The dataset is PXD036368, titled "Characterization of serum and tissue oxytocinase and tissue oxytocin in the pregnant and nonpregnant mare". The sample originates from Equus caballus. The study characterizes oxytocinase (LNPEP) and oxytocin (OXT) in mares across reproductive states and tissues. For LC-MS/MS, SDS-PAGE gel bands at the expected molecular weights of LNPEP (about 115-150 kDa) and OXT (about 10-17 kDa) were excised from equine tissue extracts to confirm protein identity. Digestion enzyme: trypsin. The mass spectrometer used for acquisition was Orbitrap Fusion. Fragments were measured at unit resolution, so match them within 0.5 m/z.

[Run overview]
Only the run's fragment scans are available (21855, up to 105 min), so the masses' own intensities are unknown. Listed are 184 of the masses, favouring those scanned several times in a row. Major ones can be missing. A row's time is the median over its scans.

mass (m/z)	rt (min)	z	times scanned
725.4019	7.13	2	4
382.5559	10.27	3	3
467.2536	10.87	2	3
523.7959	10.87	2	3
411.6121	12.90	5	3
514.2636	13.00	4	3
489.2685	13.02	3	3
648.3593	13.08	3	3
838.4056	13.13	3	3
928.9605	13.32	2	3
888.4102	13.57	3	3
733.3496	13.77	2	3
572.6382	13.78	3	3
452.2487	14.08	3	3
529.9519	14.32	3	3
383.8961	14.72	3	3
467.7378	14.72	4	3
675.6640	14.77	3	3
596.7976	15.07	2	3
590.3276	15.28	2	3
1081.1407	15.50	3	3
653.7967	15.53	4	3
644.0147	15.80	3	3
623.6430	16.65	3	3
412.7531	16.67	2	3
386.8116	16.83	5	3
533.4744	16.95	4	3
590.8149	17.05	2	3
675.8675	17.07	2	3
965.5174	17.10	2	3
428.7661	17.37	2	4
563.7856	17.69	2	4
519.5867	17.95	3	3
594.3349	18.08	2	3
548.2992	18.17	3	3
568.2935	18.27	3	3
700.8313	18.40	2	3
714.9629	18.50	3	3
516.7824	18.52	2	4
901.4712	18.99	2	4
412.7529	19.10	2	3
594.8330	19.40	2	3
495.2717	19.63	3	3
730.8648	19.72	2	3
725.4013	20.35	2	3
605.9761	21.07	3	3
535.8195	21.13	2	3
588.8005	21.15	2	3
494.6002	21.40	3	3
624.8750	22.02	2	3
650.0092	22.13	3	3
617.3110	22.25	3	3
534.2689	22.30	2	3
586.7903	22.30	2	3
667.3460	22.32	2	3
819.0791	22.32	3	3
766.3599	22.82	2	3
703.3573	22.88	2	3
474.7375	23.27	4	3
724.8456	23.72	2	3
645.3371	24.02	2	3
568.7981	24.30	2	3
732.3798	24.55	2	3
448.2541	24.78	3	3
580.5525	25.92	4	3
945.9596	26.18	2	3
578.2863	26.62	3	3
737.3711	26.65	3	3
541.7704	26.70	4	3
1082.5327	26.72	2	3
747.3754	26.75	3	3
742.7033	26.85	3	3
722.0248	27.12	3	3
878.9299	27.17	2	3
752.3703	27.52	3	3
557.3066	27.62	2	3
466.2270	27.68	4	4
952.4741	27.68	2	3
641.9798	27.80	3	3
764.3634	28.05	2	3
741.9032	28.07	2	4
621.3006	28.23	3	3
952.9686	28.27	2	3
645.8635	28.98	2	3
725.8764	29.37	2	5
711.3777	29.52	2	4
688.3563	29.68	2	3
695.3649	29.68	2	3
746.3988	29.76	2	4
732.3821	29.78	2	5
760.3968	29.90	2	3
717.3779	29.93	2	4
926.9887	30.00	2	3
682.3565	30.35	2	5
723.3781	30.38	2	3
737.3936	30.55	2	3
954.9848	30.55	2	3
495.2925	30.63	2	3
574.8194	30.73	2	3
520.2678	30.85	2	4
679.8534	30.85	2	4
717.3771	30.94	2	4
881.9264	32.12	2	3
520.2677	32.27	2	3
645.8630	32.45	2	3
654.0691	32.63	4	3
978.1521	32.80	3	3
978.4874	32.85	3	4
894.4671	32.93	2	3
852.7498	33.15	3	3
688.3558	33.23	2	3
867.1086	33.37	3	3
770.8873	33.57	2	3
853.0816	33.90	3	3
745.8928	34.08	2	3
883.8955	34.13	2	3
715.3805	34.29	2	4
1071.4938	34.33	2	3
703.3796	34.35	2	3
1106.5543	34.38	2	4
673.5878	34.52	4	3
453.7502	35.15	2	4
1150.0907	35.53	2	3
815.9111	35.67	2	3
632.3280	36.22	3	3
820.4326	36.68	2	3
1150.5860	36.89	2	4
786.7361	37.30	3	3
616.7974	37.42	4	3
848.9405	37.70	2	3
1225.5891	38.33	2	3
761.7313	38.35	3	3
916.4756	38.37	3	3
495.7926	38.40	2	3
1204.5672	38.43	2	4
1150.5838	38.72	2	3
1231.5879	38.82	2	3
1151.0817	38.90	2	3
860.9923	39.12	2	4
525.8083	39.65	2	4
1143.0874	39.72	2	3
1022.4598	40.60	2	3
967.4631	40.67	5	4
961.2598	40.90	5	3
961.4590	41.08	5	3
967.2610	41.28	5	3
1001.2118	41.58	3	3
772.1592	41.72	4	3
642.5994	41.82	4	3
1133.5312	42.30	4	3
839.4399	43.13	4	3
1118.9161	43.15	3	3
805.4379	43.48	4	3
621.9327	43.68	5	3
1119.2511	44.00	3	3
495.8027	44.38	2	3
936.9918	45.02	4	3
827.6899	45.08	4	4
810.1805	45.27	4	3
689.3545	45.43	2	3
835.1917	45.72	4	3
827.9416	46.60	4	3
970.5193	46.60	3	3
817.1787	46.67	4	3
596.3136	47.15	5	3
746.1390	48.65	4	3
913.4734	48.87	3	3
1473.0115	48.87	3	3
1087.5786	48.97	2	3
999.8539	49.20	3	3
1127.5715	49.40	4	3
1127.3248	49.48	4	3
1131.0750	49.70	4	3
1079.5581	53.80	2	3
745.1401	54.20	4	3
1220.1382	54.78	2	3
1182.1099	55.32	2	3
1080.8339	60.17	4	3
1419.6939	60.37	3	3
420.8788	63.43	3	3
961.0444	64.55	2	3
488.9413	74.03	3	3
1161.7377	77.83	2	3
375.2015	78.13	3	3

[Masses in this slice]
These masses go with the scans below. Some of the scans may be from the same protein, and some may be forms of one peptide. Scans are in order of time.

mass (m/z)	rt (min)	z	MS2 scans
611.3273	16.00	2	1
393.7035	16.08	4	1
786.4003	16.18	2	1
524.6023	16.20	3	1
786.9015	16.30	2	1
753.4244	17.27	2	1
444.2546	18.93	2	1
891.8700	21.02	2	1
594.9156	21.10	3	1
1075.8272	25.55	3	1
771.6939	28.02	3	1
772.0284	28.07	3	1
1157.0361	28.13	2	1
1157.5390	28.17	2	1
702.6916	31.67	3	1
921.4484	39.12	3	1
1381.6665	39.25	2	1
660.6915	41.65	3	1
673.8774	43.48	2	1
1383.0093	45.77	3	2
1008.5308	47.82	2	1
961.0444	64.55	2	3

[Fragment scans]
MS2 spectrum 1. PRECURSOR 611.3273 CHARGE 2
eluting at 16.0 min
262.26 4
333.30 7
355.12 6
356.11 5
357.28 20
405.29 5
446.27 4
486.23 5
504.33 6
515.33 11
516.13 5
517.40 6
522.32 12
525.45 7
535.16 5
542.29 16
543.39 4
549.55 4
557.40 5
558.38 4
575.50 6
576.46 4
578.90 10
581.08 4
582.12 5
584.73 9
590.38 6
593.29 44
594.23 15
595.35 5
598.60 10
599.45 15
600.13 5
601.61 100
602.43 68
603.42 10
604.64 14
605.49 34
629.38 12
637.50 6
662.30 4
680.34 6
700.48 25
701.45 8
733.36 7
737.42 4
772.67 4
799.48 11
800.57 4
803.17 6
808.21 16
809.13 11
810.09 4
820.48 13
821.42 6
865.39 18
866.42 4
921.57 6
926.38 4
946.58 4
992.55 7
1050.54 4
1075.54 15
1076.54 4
Explained peaks: {"y3 +PIK": 357.28, "y5 +GQ": 542.29, "y6 +S": 629.38, "y7 +A": 700.48, "y8 +V": 799.48, "y9 +F": 946.58, "b5": 522.32, "b6 +A": 593.29, "b7 +S": 680.34, "b8 +G": 737.42, "b9 +Q": 865.39, "b11 +PI": 1075.54, "y10-H2O^2": 515.33, "b4-H2O": 405.29, "b5-H2O": 504.33, "b7-H2O": 662.30, "y5 M+1": 543.39, "b6 M+1": 594.23, "y7 M+1": 701.45, "y8 M+1": 800.57, "b9 M+1": 866.42, "b11 M+1": 1076.54}
Candidates:
#1 SSTFVASGQPIK (confident, 99%)
Source protein: Pregnancy-associated glycoprotein (PAG, Q28389)

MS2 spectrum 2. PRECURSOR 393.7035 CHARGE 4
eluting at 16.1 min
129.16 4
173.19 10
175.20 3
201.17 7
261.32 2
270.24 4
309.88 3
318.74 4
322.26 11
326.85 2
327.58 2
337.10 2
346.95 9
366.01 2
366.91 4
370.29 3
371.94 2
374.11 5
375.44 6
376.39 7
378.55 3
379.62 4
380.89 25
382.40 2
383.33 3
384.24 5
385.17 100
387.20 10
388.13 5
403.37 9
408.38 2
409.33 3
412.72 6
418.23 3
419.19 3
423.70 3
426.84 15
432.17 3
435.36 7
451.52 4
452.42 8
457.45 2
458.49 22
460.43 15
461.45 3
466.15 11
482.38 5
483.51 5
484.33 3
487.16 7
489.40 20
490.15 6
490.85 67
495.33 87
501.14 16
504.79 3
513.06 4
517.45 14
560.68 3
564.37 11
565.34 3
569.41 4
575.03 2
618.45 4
Explained peaks: {"y1 +R": 175.20, "y2 +F": 322.26, "y3 +L": 435.36, "y4 +E": 564.37, "y5^2 +K": 346.95, "y6^2 +I": 403.37, "y7^2 +N": 460.43, "y8^2 +N": 517.45, "y11^3 +HSD": 458.49, "y12^3 +Q": 501.14, "y4 M+1": 565.34}
Candidates:
#1 AQHSDNNIKELFR (confident, 99%)
Source protein: Xanthine dehydrogenase/oxidase (LOC100054601, A0A3Q2H3V8)

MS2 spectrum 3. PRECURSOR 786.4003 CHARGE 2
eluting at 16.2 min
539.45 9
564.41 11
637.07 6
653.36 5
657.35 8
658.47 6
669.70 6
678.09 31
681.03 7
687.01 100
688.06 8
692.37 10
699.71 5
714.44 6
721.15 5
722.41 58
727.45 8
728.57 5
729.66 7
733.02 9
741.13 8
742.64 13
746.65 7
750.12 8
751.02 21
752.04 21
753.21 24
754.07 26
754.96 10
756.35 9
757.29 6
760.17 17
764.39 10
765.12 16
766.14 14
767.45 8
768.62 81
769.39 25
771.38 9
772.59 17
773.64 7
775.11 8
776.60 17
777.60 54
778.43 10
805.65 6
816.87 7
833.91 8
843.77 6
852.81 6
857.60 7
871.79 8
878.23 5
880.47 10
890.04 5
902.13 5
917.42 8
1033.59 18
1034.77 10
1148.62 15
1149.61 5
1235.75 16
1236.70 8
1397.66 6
Explained peaks: {"y4": 564.41, "y5 +K": 692.37, "y6 +I": 805.65, "y8 +NN": 1033.59, "y9 +D": 1148.62, "y10 +S": 1235.75, "y11^2 +H": 687.01, "y12^2 +Q": 751.02, "b6": 653.36, "b7 +N": 767.45, "b8 +I": 880.47, "b12": 1397.66, "y11-H2O^2": 678.09, "precursor-H2O^2": 777.60, "y8 M+1": 1034.77, "y9 M+1": 1149.61, "y10 M+1": 1236.70}
Candidates:
#1 AQHSDNNIKELFR (confident, 99%)
Source protein: Xanthine dehydrogenase/oxidase (LOC100054601, A0A3Q2H3V8)

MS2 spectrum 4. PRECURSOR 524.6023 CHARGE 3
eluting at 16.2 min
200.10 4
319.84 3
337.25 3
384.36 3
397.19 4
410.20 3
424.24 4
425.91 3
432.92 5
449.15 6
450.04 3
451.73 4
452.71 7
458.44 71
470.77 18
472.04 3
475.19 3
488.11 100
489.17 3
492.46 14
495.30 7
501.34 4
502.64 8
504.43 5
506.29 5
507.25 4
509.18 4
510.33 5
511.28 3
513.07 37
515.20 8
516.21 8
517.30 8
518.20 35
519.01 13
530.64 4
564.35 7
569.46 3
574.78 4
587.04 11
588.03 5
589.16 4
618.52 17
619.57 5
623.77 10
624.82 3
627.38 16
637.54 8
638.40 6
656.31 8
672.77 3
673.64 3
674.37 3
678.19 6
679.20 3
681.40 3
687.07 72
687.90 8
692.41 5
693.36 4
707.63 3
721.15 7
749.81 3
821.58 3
The same neutral mass as scan 3, in a different charge state and at about the same time. Shared peaks include that scan's y4, y5 and y11^2.
Explained peaks: {"y4": 564.35, "y5 +K": 692.41, "y10^2": 618.52, "y11^2 +H": 687.07, "y11^3": 458.44, "b2 +AQ": 200.10, "b3 +H": 337.25, "b4 +S": 424.24}
Candidates:
#1 AQHSDNNIKELFR (confident, 99%)
Source protein: Xanthine dehydrogenase/oxidase (LOC100054601, A0A3Q2H3V8)

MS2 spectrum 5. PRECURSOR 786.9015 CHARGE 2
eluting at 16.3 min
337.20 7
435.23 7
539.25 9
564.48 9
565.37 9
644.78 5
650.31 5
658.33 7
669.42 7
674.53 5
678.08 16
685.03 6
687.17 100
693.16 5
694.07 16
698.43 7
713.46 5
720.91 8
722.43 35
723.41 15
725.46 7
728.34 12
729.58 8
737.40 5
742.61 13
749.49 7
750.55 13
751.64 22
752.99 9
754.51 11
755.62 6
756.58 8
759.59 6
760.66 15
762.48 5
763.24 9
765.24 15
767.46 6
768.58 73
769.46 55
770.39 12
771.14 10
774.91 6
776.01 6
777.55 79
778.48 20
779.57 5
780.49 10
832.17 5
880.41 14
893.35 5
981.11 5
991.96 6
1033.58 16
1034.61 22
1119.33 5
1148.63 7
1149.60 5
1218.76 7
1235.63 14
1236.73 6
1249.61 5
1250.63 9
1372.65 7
Explained peaks: {"y3 +LFR": 435.23, "y4 +E": 564.48, "y8": 1033.58, "y9 +D": 1148.63, "y10 +S": 1235.63, "y11 +H": 1372.65, "y11^2": 687.17, "b3 +AQH": 337.20, "b5 +SD": 539.25, "b7 +NN": 767.46, "b8 +I": 880.41, "b11 +KEL": 1250.63, "y5-H2O": 674.53, "y10-NH3": 1218.76, "y11-H2O^2": 678.08, "b7-H2O": 749.49, "precursor-H2O^2": 777.55, "y9 M+1": 1149.60, "y10 M+1": 1236.73}
Candidates:
#1 AQHSDNNIKELFR at M+1 (confident, 99%)
Source protein: Xanthine dehydrogenase/oxidase (LOC100054601, A0A3Q2H3V8)

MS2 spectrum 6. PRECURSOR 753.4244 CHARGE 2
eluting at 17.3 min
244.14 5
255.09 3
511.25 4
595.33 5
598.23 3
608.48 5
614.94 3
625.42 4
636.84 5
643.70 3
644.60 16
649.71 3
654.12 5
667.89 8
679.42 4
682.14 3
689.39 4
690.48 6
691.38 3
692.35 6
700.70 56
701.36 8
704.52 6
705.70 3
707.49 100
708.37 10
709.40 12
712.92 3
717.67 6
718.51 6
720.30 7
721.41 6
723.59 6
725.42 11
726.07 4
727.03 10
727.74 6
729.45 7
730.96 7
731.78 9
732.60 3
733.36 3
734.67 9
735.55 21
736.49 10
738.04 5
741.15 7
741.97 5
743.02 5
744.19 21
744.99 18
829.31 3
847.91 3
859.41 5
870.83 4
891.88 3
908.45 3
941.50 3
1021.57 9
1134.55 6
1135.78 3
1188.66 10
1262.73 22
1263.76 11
Explained peaks: {"y2 +PK": 244.14, "y5 +LLQ": 598.23, "b8": 908.45, "b9 +L": 1021.57, "b10 +L": 1134.55, "b11 +Q": 1262.73, "b6-H2O": 690.48, "precursor-H2O^2": 744.19, "b11 M+1": 1263.76}
Candidates:
#1 RPNEPNSILLQPK (probable, 90%)
Source protein: Plasma membrane ascorbate-dependent reductase CYBRD1 (CYBRD1, A0A9L0RGX1)

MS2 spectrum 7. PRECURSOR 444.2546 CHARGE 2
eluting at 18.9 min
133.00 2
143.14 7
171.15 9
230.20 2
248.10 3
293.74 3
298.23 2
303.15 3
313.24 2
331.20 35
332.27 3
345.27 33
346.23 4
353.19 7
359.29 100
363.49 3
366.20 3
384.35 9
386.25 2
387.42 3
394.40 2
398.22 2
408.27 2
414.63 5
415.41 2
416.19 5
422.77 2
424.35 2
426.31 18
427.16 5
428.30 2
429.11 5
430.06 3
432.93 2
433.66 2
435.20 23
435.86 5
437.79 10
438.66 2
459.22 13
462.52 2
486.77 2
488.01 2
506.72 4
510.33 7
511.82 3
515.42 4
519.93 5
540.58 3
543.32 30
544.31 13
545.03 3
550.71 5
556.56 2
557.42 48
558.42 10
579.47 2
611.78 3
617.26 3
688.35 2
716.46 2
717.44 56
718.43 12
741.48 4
Explained peaks: {"y2 +TK": 248.10, "y3 +P": 345.27, "y5 +IV": 557.42, "y6 +C(+57.02)": 717.44, "y6^2": 359.29, "b2 +GL": 171.15, "b3 +C(+57.02)": 331.20, "b5 +IV": 543.32, "b7 +PT": 741.48, "y2-H2O": 230.20, "b3-H2O": 313.24, "a2": 143.14, "a3": 303.15, "b4-H2O or y4-H2O": 426.31, "precursor-H2O^2": 435.20, "b5 M+1": 544.31, "y5 M+1": 558.42, "y6 M+1": 718.43}
Candidates:
#1 GLC(+57.02)IVPTK (confident, 99%)
Source protein: Xanthine dehydrogenase/oxidase (LOC100054601, A0A3Q2H3V8)

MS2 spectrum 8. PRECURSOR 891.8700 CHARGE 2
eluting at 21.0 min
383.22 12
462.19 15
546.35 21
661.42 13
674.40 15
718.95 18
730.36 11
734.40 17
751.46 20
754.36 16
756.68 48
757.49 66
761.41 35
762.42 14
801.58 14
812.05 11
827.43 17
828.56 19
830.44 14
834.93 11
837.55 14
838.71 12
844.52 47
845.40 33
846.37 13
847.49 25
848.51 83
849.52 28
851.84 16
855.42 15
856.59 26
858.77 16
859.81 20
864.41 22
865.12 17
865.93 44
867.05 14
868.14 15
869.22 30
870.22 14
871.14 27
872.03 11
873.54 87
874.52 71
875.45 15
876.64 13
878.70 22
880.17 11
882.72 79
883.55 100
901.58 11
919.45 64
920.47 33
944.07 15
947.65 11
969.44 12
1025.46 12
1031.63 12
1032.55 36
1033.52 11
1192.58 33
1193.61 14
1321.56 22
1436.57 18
Explained peaks: {"y3 +HAR": 383.22, "y4 +Y": 546.35, "y5 +Q": 674.40, "y6 +S": 761.41, "y7 +S": 848.51, "y8 +A": 919.45, "y9 +L": 1032.55, "y10 +C(+57.02)": 1192.58, "y11 +E": 1321.56, "y11^2": 661.42, "y12 +D": 1436.57, "y12^2": 718.95, "y13^2 +W": 812.05, "b3 +C(+57.02)WD": 462.19, "b6 +EC(+57.02)L": 864.41, "y7-H2O": 830.44, "precursor-H2O^2": 882.72, "y6 M+1": 762.42, "y7 M+1": 849.52, "y8 M+1": 920.47, "y9 M+1": 1033.52, "y10 M+1": 1193.61}
Candidates:
#1 C(+57.02)WDEC(+57.02)LASSQYHAR (confident, 99%)
Source protein: Xanthine dehydrogenase/oxidase (LOC100054601, A0A3Q2H3V8)

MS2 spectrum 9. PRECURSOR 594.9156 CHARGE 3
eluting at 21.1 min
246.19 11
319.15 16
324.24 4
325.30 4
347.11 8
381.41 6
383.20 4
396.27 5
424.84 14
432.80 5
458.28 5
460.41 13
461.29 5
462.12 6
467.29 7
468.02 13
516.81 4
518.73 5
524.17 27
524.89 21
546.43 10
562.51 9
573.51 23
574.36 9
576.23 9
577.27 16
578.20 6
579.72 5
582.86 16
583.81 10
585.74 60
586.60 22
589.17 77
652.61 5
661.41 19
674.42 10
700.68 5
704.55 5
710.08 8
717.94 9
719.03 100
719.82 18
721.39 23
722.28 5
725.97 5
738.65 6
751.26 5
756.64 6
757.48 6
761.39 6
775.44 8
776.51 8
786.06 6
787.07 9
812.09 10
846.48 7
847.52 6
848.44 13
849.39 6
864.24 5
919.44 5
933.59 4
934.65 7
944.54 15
Same neutral mass as scan 8, in a different charge state and at about the same time. The peaks in common include that scan's y3, y5, y6, y7, y8, y11^2, y12^2 and y13^2.
Explained peaks: {"y2 +AR": 246.19, "y3 +H": 383.20, "y5 +QY": 674.42, "y6 +S": 761.39, "y7 +S": 848.44, "y7^2": 424.84, "y8 +A": 919.44, "y8^2": 460.41, "y9^2 +L": 516.81, "y11^2 +EC(+57.02)": 661.41, "y12^2 +D": 719.03, "y13^2 +W": 812.09, "b2 +C(+57.02)W": 347.11, "b3 +D": 462.12, "b5 +EC(+57.02)": 751.26, "b6 +L": 864.24, "y12-H2O^2": 710.08, "a2": 319.15, "y4 or b9-H2O^2": 546.43, "precursor-H2O^3": 589.17, "y7 M+1": 849.39}
Candidates:
#1 C(+57.02)WDEC(+57.02)LASSQYHAR (confident, 99%)
Source protein: Xanthine dehydrogenase/oxidase (LOC100054601, A0A3Q2H3V8)

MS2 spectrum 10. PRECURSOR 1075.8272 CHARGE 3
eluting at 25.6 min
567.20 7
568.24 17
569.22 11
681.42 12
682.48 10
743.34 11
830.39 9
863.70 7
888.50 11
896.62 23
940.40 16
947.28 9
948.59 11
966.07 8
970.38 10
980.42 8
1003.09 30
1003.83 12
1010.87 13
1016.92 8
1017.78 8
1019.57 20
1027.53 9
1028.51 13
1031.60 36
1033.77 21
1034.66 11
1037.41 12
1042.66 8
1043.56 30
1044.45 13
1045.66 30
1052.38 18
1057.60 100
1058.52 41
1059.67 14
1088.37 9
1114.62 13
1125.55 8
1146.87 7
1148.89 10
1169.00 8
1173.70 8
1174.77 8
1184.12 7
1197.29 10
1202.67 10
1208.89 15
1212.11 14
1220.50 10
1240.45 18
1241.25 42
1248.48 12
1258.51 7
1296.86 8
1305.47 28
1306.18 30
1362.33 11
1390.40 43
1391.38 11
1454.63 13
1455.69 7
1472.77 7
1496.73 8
Explained peaks: {"y17^2": 896.62, "y19^2 +NV": 1003.09, "y22^2 +M(+15.99)AI": 1169.00, "y23^2 +S": 1212.11, "y24^2 +G": 1240.45, "y25^2 +E": 1305.47, "y27^2 +GL": 1390.40, "y28^2 +E": 1454.63, "y28^3": 970.38, "b13": 1220.50, "y30-H2O^3": 1031.60, "b16-H2O": 1472.77}
Candidates:
#1 GGTTEGLEGSM(+15.99)AINVGNVDKSDSELNNEGSAR at M+1 (probable, 90%)
Source protein: Plasma membrane ascorbate-dependent reductase CYBRD1 (CYBRD1, A0A9L0RGX1)

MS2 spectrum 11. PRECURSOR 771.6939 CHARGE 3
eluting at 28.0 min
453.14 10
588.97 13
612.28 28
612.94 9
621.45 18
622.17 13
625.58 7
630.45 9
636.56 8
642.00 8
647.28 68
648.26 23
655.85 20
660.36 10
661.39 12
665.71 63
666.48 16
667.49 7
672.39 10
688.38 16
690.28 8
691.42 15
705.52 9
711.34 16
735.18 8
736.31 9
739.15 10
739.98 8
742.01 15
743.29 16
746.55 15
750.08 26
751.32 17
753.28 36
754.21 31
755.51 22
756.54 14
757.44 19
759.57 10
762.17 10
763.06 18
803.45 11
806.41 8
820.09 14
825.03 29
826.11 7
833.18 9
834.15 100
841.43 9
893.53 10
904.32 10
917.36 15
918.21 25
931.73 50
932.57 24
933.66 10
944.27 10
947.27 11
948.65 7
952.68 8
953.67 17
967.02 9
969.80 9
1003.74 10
Explained peaks: {"y5": 647.28, "y6 +V": 746.55, "y7 +G": 803.45, "y8 +T": 904.32, "b6": 688.38, "b11^2": 655.85, "b12^2 +V": 705.52, "b15^2 +TGV": 834.15, "b17^2 +PE": 947.27, "y5 M+1": 648.26}
Candidates:
#1 NAC(+57.02)VDKFTTLC(+57.02)VTGVPENC(+57.02)K (probable, 90%)
Source protein: Xanthine dehydrogenase/oxidase (LOC100054601, A0A3Q2H3V8)

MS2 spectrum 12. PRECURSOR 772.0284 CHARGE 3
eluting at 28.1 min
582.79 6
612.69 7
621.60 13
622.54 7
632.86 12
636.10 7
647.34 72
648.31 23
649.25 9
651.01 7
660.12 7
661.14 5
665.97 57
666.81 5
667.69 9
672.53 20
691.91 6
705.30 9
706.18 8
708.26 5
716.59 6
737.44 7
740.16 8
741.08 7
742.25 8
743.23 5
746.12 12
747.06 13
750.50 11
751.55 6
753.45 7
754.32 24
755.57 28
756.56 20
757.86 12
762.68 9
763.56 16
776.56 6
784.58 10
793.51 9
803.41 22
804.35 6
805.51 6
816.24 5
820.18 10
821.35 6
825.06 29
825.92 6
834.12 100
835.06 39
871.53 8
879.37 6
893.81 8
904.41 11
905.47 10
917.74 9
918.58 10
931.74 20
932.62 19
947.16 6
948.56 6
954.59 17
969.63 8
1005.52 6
Explained peaks: nothing assigned
Candidates: no peptide assigned

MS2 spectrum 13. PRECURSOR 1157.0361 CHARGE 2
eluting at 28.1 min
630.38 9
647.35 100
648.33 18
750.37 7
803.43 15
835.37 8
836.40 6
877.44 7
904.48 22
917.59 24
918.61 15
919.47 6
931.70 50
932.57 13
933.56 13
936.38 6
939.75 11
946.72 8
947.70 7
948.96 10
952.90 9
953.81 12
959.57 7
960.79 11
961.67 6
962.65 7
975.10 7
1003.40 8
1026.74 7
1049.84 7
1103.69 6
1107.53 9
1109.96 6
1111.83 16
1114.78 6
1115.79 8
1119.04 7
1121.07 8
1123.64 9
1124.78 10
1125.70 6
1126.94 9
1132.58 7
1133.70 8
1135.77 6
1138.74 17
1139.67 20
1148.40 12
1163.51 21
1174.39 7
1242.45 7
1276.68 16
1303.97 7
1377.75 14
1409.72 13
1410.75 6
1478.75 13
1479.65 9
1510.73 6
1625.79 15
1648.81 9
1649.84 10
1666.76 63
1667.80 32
Same neutral mass as scan 11, at another charge and at about the same time. Recurring here: scan 11's y5, y7 and y8.
Explained peaks: {"y5": 647.35, "y7 +GV": 803.43, "y8 +T": 904.48, "y9 +V": 1003.40, "y10 +C(+57.02)": 1163.51, "y11 +L": 1276.68, "y12 +T": 1377.75, "y13 +T": 1478.75, "y14 +F": 1625.79, "y15^2 +K": 877.44, "b7": 835.37, "b8 +T": 936.38, "b12": 1409.72, "b13 +T": 1510.73, "b15 +GV": 1666.76, "b10-H2O": 1132.58, "b15-H2O": 1648.81, "b15-NH3": 1649.84, "precursor-H2O^2": 1148.40, "y5 M+1": 648.33, "b12 M+1": 1410.75, "y13 M+1": 1479.65, "b15 M+1": 1667.80}
Candidates:
#1 NAC(+57.02)VDKFTTLC(+57.02)VTGVPENC(+57.02)K (confident, 99%)
Source protein: Xanthine dehydrogenase/oxidase (LOC100054601, A0A3Q2H3V8)

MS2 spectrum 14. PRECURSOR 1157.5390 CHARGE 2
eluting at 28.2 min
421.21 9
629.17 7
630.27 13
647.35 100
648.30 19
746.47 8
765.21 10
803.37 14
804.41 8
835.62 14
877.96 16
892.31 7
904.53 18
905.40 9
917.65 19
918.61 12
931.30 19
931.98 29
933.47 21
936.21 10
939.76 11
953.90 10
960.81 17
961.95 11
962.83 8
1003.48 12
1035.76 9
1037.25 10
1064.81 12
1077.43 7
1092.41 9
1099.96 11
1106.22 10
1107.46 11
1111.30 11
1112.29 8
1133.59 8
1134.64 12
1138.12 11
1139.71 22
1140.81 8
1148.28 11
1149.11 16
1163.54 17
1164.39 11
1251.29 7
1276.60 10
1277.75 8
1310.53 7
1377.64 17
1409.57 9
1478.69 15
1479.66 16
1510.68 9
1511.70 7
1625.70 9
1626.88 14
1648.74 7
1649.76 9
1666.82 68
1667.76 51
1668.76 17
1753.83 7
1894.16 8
Explained peaks: {"y3 +NC(+57.02)K": 421.21, "y5 +PE": 647.35, "y6 +V": 746.47, "y7 +G": 803.37, "y8 +T": 904.53, "y9 +V": 1003.48, "y10 +C(+57.02)": 1163.54, "y11 +L": 1276.60, "y12 +T": 1377.64, "y13 +T": 1478.69, "y14 +F": 1625.70, "y15 +K": 1753.83, "y18^2 +C(+57.02)VD": 1064.81, "y19^2 +A": 1099.96, "b11": 1310.53, "b12 +V": 1409.57, "b13 +T": 1510.68, "b15 +GV": 1666.82, "y5-H2O": 629.17, "y5-NH3": 630.27, "b10-NH3": 1133.59, "b15-H2O": 1648.74, "b15-NH3": 1649.76, "precursor-H2O^2": 1148.28, "y5 M+1": 648.30, "y7 M+1": 804.41, "y8 M+1": 905.40, "y10 M+1": 1164.39, "y11 M+1": 1277.75, "y13 M+1": 1479.66, "b13 M+1": 1511.70, "b15 M+1": 1667.76}
Candidates:
#1 NAC(+57.02)VDKFTTLC(+57.02)VTGVPENC(+57.02)K at M+1 (confident, 99%)
Source protein: Xanthine dehydrogenase/oxidase (LOC100054601, A0A3Q2H3V8)

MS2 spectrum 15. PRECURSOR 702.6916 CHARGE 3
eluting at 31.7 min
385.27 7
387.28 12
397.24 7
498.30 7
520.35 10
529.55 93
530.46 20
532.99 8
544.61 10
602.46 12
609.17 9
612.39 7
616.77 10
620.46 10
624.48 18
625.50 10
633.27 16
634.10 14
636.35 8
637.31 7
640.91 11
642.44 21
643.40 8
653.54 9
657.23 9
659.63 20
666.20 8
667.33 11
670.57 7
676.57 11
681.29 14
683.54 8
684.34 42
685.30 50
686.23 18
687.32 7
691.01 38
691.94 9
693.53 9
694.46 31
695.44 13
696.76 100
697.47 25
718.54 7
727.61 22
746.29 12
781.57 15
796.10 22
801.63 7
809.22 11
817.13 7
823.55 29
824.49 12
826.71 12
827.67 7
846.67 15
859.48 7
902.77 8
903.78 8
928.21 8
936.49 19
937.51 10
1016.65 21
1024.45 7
Explained peaks: {"y6": 694.46, "y7 +E": 823.55, "y8 +L": 936.49, "y9^2 +K": 532.99, "y12^2 +FNQ": 727.61, "y13^2 +H": 796.10, "y14^2 +T": 846.67, "b11^2": 642.44, "b14^2 +EGF": 809.22, "b15^2 +T": 859.48, "y12-H2O^2": 718.54, "b4-H2O": 397.24, "b5-H2O": 498.30, "b9-H2O": 1024.45, "precursor-H2O^3": 696.76, "y6 M+1": 695.44, "y7 M+1": 824.49, "y8 M+1": 937.51}
Candidates:
#1 EGDLTHFNQKLEGFTLTR (confident, 99%)
Source protein: Xanthine dehydrogenase/oxidase (LOC100054601, A0A3Q2H3V8)

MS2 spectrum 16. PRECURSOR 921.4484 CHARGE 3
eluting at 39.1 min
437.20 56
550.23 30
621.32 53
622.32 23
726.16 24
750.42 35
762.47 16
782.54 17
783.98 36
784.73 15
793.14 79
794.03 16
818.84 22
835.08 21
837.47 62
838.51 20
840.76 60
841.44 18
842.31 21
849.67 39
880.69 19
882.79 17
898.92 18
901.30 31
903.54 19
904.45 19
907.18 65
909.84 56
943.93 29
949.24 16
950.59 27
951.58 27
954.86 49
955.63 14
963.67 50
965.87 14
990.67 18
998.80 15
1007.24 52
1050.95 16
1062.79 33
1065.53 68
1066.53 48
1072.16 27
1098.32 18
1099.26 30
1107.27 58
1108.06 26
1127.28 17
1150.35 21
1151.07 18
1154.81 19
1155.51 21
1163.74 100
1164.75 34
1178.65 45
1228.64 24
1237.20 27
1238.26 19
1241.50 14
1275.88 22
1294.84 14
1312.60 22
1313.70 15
Explained peaks: {"y3 +M(+15.99)DR": 437.20, "y4 +I": 550.23, "y5 +A": 621.32, "y6 +E": 750.42, "y7 +S": 837.47, "y8 +L": 950.59, "y9 +D": 1065.53, "y10 +L": 1178.65, "y13^2 +GNT": 726.16, "y17^2": 943.93, "y23^2": 1275.88, "b11": 1241.50, "b12 +A": 1312.60, "b15^2 +GNT": 793.14, "b16^2 +L": 849.67, "b17^2 +D": 907.18, "b18^2 +L": 963.67, "b19^2 +S": 1007.24, "b21^2 +EA": 1107.27, "b22^2 +I": 1163.74, "b23^2 +M(+15.99)": 1237.20, "b24^2 +D": 1294.84, "b22-H2O^2": 1154.81, "y5 M+1": 622.32, "y7 M+1": 838.51, "y9 M+1": 1066.53, "b12 M+1": 1313.70}
Candidates:
#1 IVALEVDHYSNAGNTLDLSEAIM(+15.99)DR (confident, 99%)
Source protein: Xanthine dehydrogenase/oxidase (LOC100054601, A0A3Q2H3V8)

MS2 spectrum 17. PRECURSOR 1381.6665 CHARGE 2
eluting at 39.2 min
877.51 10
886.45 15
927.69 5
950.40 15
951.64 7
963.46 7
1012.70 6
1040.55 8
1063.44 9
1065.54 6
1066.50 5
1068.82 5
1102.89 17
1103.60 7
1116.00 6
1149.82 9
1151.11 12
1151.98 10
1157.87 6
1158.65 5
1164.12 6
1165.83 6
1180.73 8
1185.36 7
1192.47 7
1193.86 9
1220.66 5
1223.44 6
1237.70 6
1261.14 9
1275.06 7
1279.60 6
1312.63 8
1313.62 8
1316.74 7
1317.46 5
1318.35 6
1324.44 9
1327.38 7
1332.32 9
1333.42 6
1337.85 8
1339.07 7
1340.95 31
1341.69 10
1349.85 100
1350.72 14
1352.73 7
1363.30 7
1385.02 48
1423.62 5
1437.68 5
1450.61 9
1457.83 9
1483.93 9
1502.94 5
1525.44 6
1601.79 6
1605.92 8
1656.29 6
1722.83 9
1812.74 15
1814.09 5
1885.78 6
The same neutral mass as scan 16, at another charge and at about the same time. Shared peaks include scan 16's b12, y8 and y9.
Explained peaks: {"y8": 950.40, "y9 +D": 1065.54, "y11 +TL": 1279.60, "y13 +GN": 1450.61, "y16 +SNA": 1722.83, "y17 +Y": 1885.78, "b8": 877.51, "b9 +Y": 1040.55, "b12 +SNA": 1312.63, "b14 +GN": 1483.93, "b17 +TLD": 1812.74, "b13-NH3": 1352.73, "a13": 1341.69}
Candidates:
#1 IVALEVDHYSNAGNTLDLSEAIM(+15.99)DR (probable, 90%)
Source protein: Xanthine dehydrogenase/oxidase (LOC100054601, A0A3Q2H3V8)

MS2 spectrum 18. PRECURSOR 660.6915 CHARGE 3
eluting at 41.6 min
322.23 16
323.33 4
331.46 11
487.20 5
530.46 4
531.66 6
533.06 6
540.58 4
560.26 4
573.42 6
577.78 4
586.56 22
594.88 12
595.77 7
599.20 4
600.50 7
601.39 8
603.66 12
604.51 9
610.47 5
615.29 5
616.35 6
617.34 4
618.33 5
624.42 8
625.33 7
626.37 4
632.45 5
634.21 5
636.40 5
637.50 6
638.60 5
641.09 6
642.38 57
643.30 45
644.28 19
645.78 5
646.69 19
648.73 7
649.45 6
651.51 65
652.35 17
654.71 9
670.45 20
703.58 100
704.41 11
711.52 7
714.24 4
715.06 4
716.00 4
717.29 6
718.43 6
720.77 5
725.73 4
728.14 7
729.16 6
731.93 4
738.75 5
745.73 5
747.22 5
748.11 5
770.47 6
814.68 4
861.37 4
Explained peaks: {"y2 +FR": 322.23, "y5^2 +PIE": 331.46, "b12-H2O^2": 594.88, "b13-H2O^2": 651.51, "precursor-H2O^3": 654.71}
Candidates:
#1 GPSTYKIPAFGSIPIEFR (probable, 90%)
Source protein: Xanthine dehydrogenase/oxidase (LOC100054601, A0A3Q2H3V8)

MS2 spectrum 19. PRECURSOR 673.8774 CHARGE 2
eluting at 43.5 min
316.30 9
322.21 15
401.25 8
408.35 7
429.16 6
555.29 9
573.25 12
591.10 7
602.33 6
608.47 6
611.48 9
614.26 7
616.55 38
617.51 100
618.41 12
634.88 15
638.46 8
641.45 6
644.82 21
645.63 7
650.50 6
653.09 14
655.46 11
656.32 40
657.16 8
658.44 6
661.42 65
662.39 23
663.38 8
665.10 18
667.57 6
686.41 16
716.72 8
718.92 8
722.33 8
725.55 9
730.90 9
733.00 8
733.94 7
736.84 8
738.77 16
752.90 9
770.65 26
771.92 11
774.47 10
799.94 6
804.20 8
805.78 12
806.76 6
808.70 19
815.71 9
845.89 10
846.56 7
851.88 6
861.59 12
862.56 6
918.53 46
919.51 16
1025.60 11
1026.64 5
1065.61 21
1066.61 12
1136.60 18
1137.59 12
Explained peaks: {"y2 +FR": 322.21, "y5 +PIE": 661.42, "y6 +I": 774.47, "y7 +S": 861.59, "y8 +G": 918.53, "y9 +F": 1065.61, "y10 +A": 1136.60, "y11^2 +P": 617.51, "b4": 429.16, "b6 +GS": 573.25, "b7 +I": 686.41, "b10 +PIE": 1025.60, "b6-H2O": 555.29, "a4": 401.25, "a7": 658.44, "precursor-H2O^2": 665.10, "y5 M+1": 662.39, "y7 M+1": 862.56, "y8 M+1": 919.51, "b10 M+1": 1026.64, "y9 M+1": 1066.61, "y10 M+1": 1137.59}
Candidates:
#1 IPAFGSIPIEFR (confident, 99%)
Source protein: Xanthine dehydrogenase/oxidase (LOC100054601, A0A3Q2H3V8)

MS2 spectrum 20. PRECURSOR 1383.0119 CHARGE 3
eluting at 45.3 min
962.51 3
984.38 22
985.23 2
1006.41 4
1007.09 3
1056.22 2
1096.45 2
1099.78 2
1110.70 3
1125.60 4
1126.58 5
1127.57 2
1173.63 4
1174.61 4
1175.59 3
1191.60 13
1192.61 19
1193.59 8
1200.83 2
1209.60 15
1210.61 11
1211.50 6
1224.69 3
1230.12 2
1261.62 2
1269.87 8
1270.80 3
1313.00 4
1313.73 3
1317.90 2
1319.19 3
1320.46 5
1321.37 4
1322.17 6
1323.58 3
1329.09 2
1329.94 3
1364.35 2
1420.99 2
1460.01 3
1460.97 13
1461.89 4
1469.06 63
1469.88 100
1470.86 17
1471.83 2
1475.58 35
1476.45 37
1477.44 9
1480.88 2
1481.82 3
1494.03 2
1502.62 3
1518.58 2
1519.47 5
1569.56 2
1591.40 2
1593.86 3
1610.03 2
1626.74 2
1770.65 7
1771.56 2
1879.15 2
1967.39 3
Explained peaks: {"y8": 962.51, "y9 +Y": 1125.60, "y10 +V": 1224.69, "y13 +GQA": 1480.88, "y24^2": 1269.87, "y28^2": 1469.06, "b10": 1110.70, "b11 +V": 1209.60, "b11-H2O": 1191.60, "b11-NH3": 1192.61, "b11-NH3 M+1": 1193.59, "b11 M+1": 1210.61, "y13 M+1": 1481.82}
Candidates:
#1 IYISETSTNTVPNTSPTAASVSTDLN(+0.98)GQAVYEAC(+57.02)QTILK at M+1 (likely, 80%)
Source protein: Xanthine dehydrogenase/oxidase (LOC100054601, A0A3Q2H3V8), if the peptide is right

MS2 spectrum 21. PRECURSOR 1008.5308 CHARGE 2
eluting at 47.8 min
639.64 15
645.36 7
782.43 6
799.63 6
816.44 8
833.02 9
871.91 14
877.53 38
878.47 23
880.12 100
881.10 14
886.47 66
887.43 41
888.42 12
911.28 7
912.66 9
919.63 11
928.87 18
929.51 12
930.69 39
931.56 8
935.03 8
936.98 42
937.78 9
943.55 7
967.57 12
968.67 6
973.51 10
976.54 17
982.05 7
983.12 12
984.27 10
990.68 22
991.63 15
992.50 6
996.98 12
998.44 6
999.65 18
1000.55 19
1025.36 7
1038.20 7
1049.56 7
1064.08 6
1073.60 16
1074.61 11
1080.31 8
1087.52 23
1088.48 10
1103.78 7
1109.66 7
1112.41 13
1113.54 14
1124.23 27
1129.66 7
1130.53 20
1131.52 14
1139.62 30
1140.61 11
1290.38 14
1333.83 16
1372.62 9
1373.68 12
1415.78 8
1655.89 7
Explained peaks: {"y6": 645.36, "y9 +WNQ": 1073.60, "y12 +DNL": 1415.78, "y15^2 +PVF": 880.12, "y16^2 +T": 930.69, "b9": 943.55, "b10 +W": 1129.66, "b10-NH3": 1112.41, "precursor-H2O^2": 999.65, "y9 M+1": 1074.61}
Candidates:
#1 GVTPVFDNLWNQGLLSQK (probable, 90%)
Source protein: Pregnancy-associated glycoprotein (PAG, Q28389)

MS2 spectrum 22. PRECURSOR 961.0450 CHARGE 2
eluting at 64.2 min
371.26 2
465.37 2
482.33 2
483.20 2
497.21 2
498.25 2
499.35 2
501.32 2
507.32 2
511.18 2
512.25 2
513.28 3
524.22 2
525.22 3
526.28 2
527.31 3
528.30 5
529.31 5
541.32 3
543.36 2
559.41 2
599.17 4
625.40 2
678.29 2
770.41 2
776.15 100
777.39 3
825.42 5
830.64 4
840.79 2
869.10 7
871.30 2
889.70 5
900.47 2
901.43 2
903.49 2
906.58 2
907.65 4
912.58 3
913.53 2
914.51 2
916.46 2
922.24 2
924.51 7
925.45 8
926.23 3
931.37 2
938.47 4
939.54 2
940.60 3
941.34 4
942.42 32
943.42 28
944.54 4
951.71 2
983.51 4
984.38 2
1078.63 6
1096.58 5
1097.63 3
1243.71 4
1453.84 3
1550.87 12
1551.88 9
Explained peaks: {"y5": 625.40, "y8 +SSI": 912.58, "y9 +A": 983.51, "y11 +FL": 1243.71, "y13 +PL": 1453.84, "y14 +P": 1550.87, "y14^2": 776.15, "y16^2 +GE": 869.10, "y17^2 +I": 925.45, "b4": 371.26, "b7 +PPL": 678.29, "b9 +FL": 938.47, "y8 M+1": 913.53, "b9 M+1": 939.54, "y9 M+1": 984.38, "y14 M+1": 1551.88}
Candidates:
#1 AIGEPPLFLASSIFFAIK (confident, 99%)
Source protein: Xanthine dehydrogenase/oxidase (LOC100054601, A0A3Q2H3V8)

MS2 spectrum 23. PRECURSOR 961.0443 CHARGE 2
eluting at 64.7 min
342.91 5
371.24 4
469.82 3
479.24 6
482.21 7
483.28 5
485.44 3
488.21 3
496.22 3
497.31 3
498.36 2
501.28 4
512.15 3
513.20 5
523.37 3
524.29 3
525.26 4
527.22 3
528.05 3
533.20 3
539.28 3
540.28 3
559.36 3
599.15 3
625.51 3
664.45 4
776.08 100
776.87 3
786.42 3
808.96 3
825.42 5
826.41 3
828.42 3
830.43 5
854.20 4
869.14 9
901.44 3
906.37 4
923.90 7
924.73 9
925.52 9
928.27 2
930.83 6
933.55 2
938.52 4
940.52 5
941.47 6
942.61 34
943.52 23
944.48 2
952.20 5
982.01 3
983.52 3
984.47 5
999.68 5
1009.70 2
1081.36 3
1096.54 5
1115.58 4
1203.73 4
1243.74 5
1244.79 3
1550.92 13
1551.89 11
Same precursor as scan 22. Recurring here: that scan's b4, b9, y9, y11, y14, y14^2 and y16^2.
Explained peaks: {"y9": 983.52, "y11 +FL": 1243.74, "y14 +PPL": 1550.92, "y14^2": 776.08, "y16^2 +GE": 869.14, "b4": 371.24, "b9": 938.52, "y11 M+1": 1244.79, "y14 M+1": 1551.89}
Candidates:
#1 AIGEPPLFLASSIFFAIK (confident, 99%)
Source protein: Xanthine dehydrogenase/oxidase (LOC100054601, A0A3Q2H3V8)

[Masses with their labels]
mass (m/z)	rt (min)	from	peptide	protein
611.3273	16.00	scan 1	SSTFVASGQPIK	PAG
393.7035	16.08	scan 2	AQHSDNNIKELFR	Xanthine dehydrogenase/oxidase (A0A3Q2H3V8)
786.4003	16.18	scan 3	AQHSDNNIKELFR	Xanthine dehydrogenase/oxidase (A0A3Q2H3V8)
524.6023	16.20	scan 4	AQHSDNNIKELFR	Xanthine dehydrogenase/oxidase (A0A3Q2H3V8)
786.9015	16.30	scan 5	AQHSDNNIKELFR at M+1	Xanthine dehydrogenase/oxidase (A0A3Q2H3V8)
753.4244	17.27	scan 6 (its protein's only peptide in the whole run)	RPNEPNSILLQPK	CYBRD1 (rests on one peptide)
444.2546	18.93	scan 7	GLC(+57.02)IVPTK	Xanthine dehydrogenase/oxidase (A0A3Q2H3V8)
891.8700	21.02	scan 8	C(+57.02)WDEC(+57.02)LASSQYHAR	Xanthine dehydrogenase/oxidase (A0A3Q2H3V8)
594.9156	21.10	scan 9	C(+57.02)WDEC(+57.02)LASSQYHAR	Xanthine dehydrogenase/oxidase (A0A3Q2H3V8)
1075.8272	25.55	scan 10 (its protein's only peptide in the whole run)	GGTTEGLEGSM(+15.99)AINVGNVDKSDSELNNEGSAR at M+1	CYBRD1 (rests on one peptide)
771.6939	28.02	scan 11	NAC(+57.02)VDKFTTLC(+57.02)VTGVPENC(+57.02)K	Xanthine dehydrogenase/oxidase (A0A3Q2H3V8)
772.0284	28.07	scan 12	unlabelled	-
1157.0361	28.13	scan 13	NAC(+57.02)VDKFTTLC(+57.02)VTGVPENC(+57.02)K	Xanthine dehydrogenase/oxidase (A0A3Q2H3V8)
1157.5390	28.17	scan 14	NAC(+57.02)VDKFTTLC(+57.02)VTGVPENC(+57.02)K at M+1	Xanthine dehydrogenase/oxidase (A0A3Q2H3V8)
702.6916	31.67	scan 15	EGDLTHFNQKLEGFTLTR	Xanthine dehydrogenase/oxidase (A0A3Q2H3V8)
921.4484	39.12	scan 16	IVALEVDHYSNAGNTLDLSEAIM(+15.99)DR	Xanthine dehydrogenase/oxidase (A0A3Q2H3V8)
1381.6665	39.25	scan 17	IVALEVDHYSNAGNTLDLSEAIM(+15.99)DR	Xanthine dehydrogenase/oxidase (A0A3Q2H3V8)
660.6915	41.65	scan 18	GPSTYKIPAFGSIPIEFR	Xanthine dehydrogenase/oxidase (A0A3Q2H3V8)
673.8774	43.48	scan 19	IPAFGSIPIEFR	Xanthine dehydrogenase/oxidase (A0A3Q2H3V8)
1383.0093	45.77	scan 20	IYISETSTNTVPNTSPTAASVSTDLN(+0.98)GQAVYEAC(+57.02)QTILK at M+1 (uncertain)	Xanthine dehydrogenase/oxidase (A0A3Q2H3V8), if the peptide is right
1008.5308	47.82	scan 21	GVTPVFDNLWNQGLLSQK	PAG
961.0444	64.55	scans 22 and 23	AIGEPPLFLASSIFFAIK	Xanthine dehydrogenase/oxidase (A0A3Q2H3V8)

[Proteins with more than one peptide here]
- Scans 1 and 21: 2 peptides of Pregnancy-associated glycoprotein (PAG, Q28389). These scans cover residues 121-132 and 192-209 of its 388 residues.
- Scans 2, 3, 4, 5, 7, 8, 9, 11, 13, 14, 15, 16, 17, 18, 19, 22 and 23: 9 peptides of Xanthine dehydrogenase/oxidase (LOC100054601, A0A3Q2H3V8). These scans cover residues 858-882, 951-982, 999-1006, 1225-1242, 1260-1277, 1285-1297 and 1309-1328 of its 1334 residues. Scan 20 may belong here too.
- Scans 6 and 10: 2 peptides of Plasma membrane ascorbate-dependent reductase CYBRD1 (CYBRD1, A0A9L0RGX1). These scans cover residues 277-321 of its 347 residues.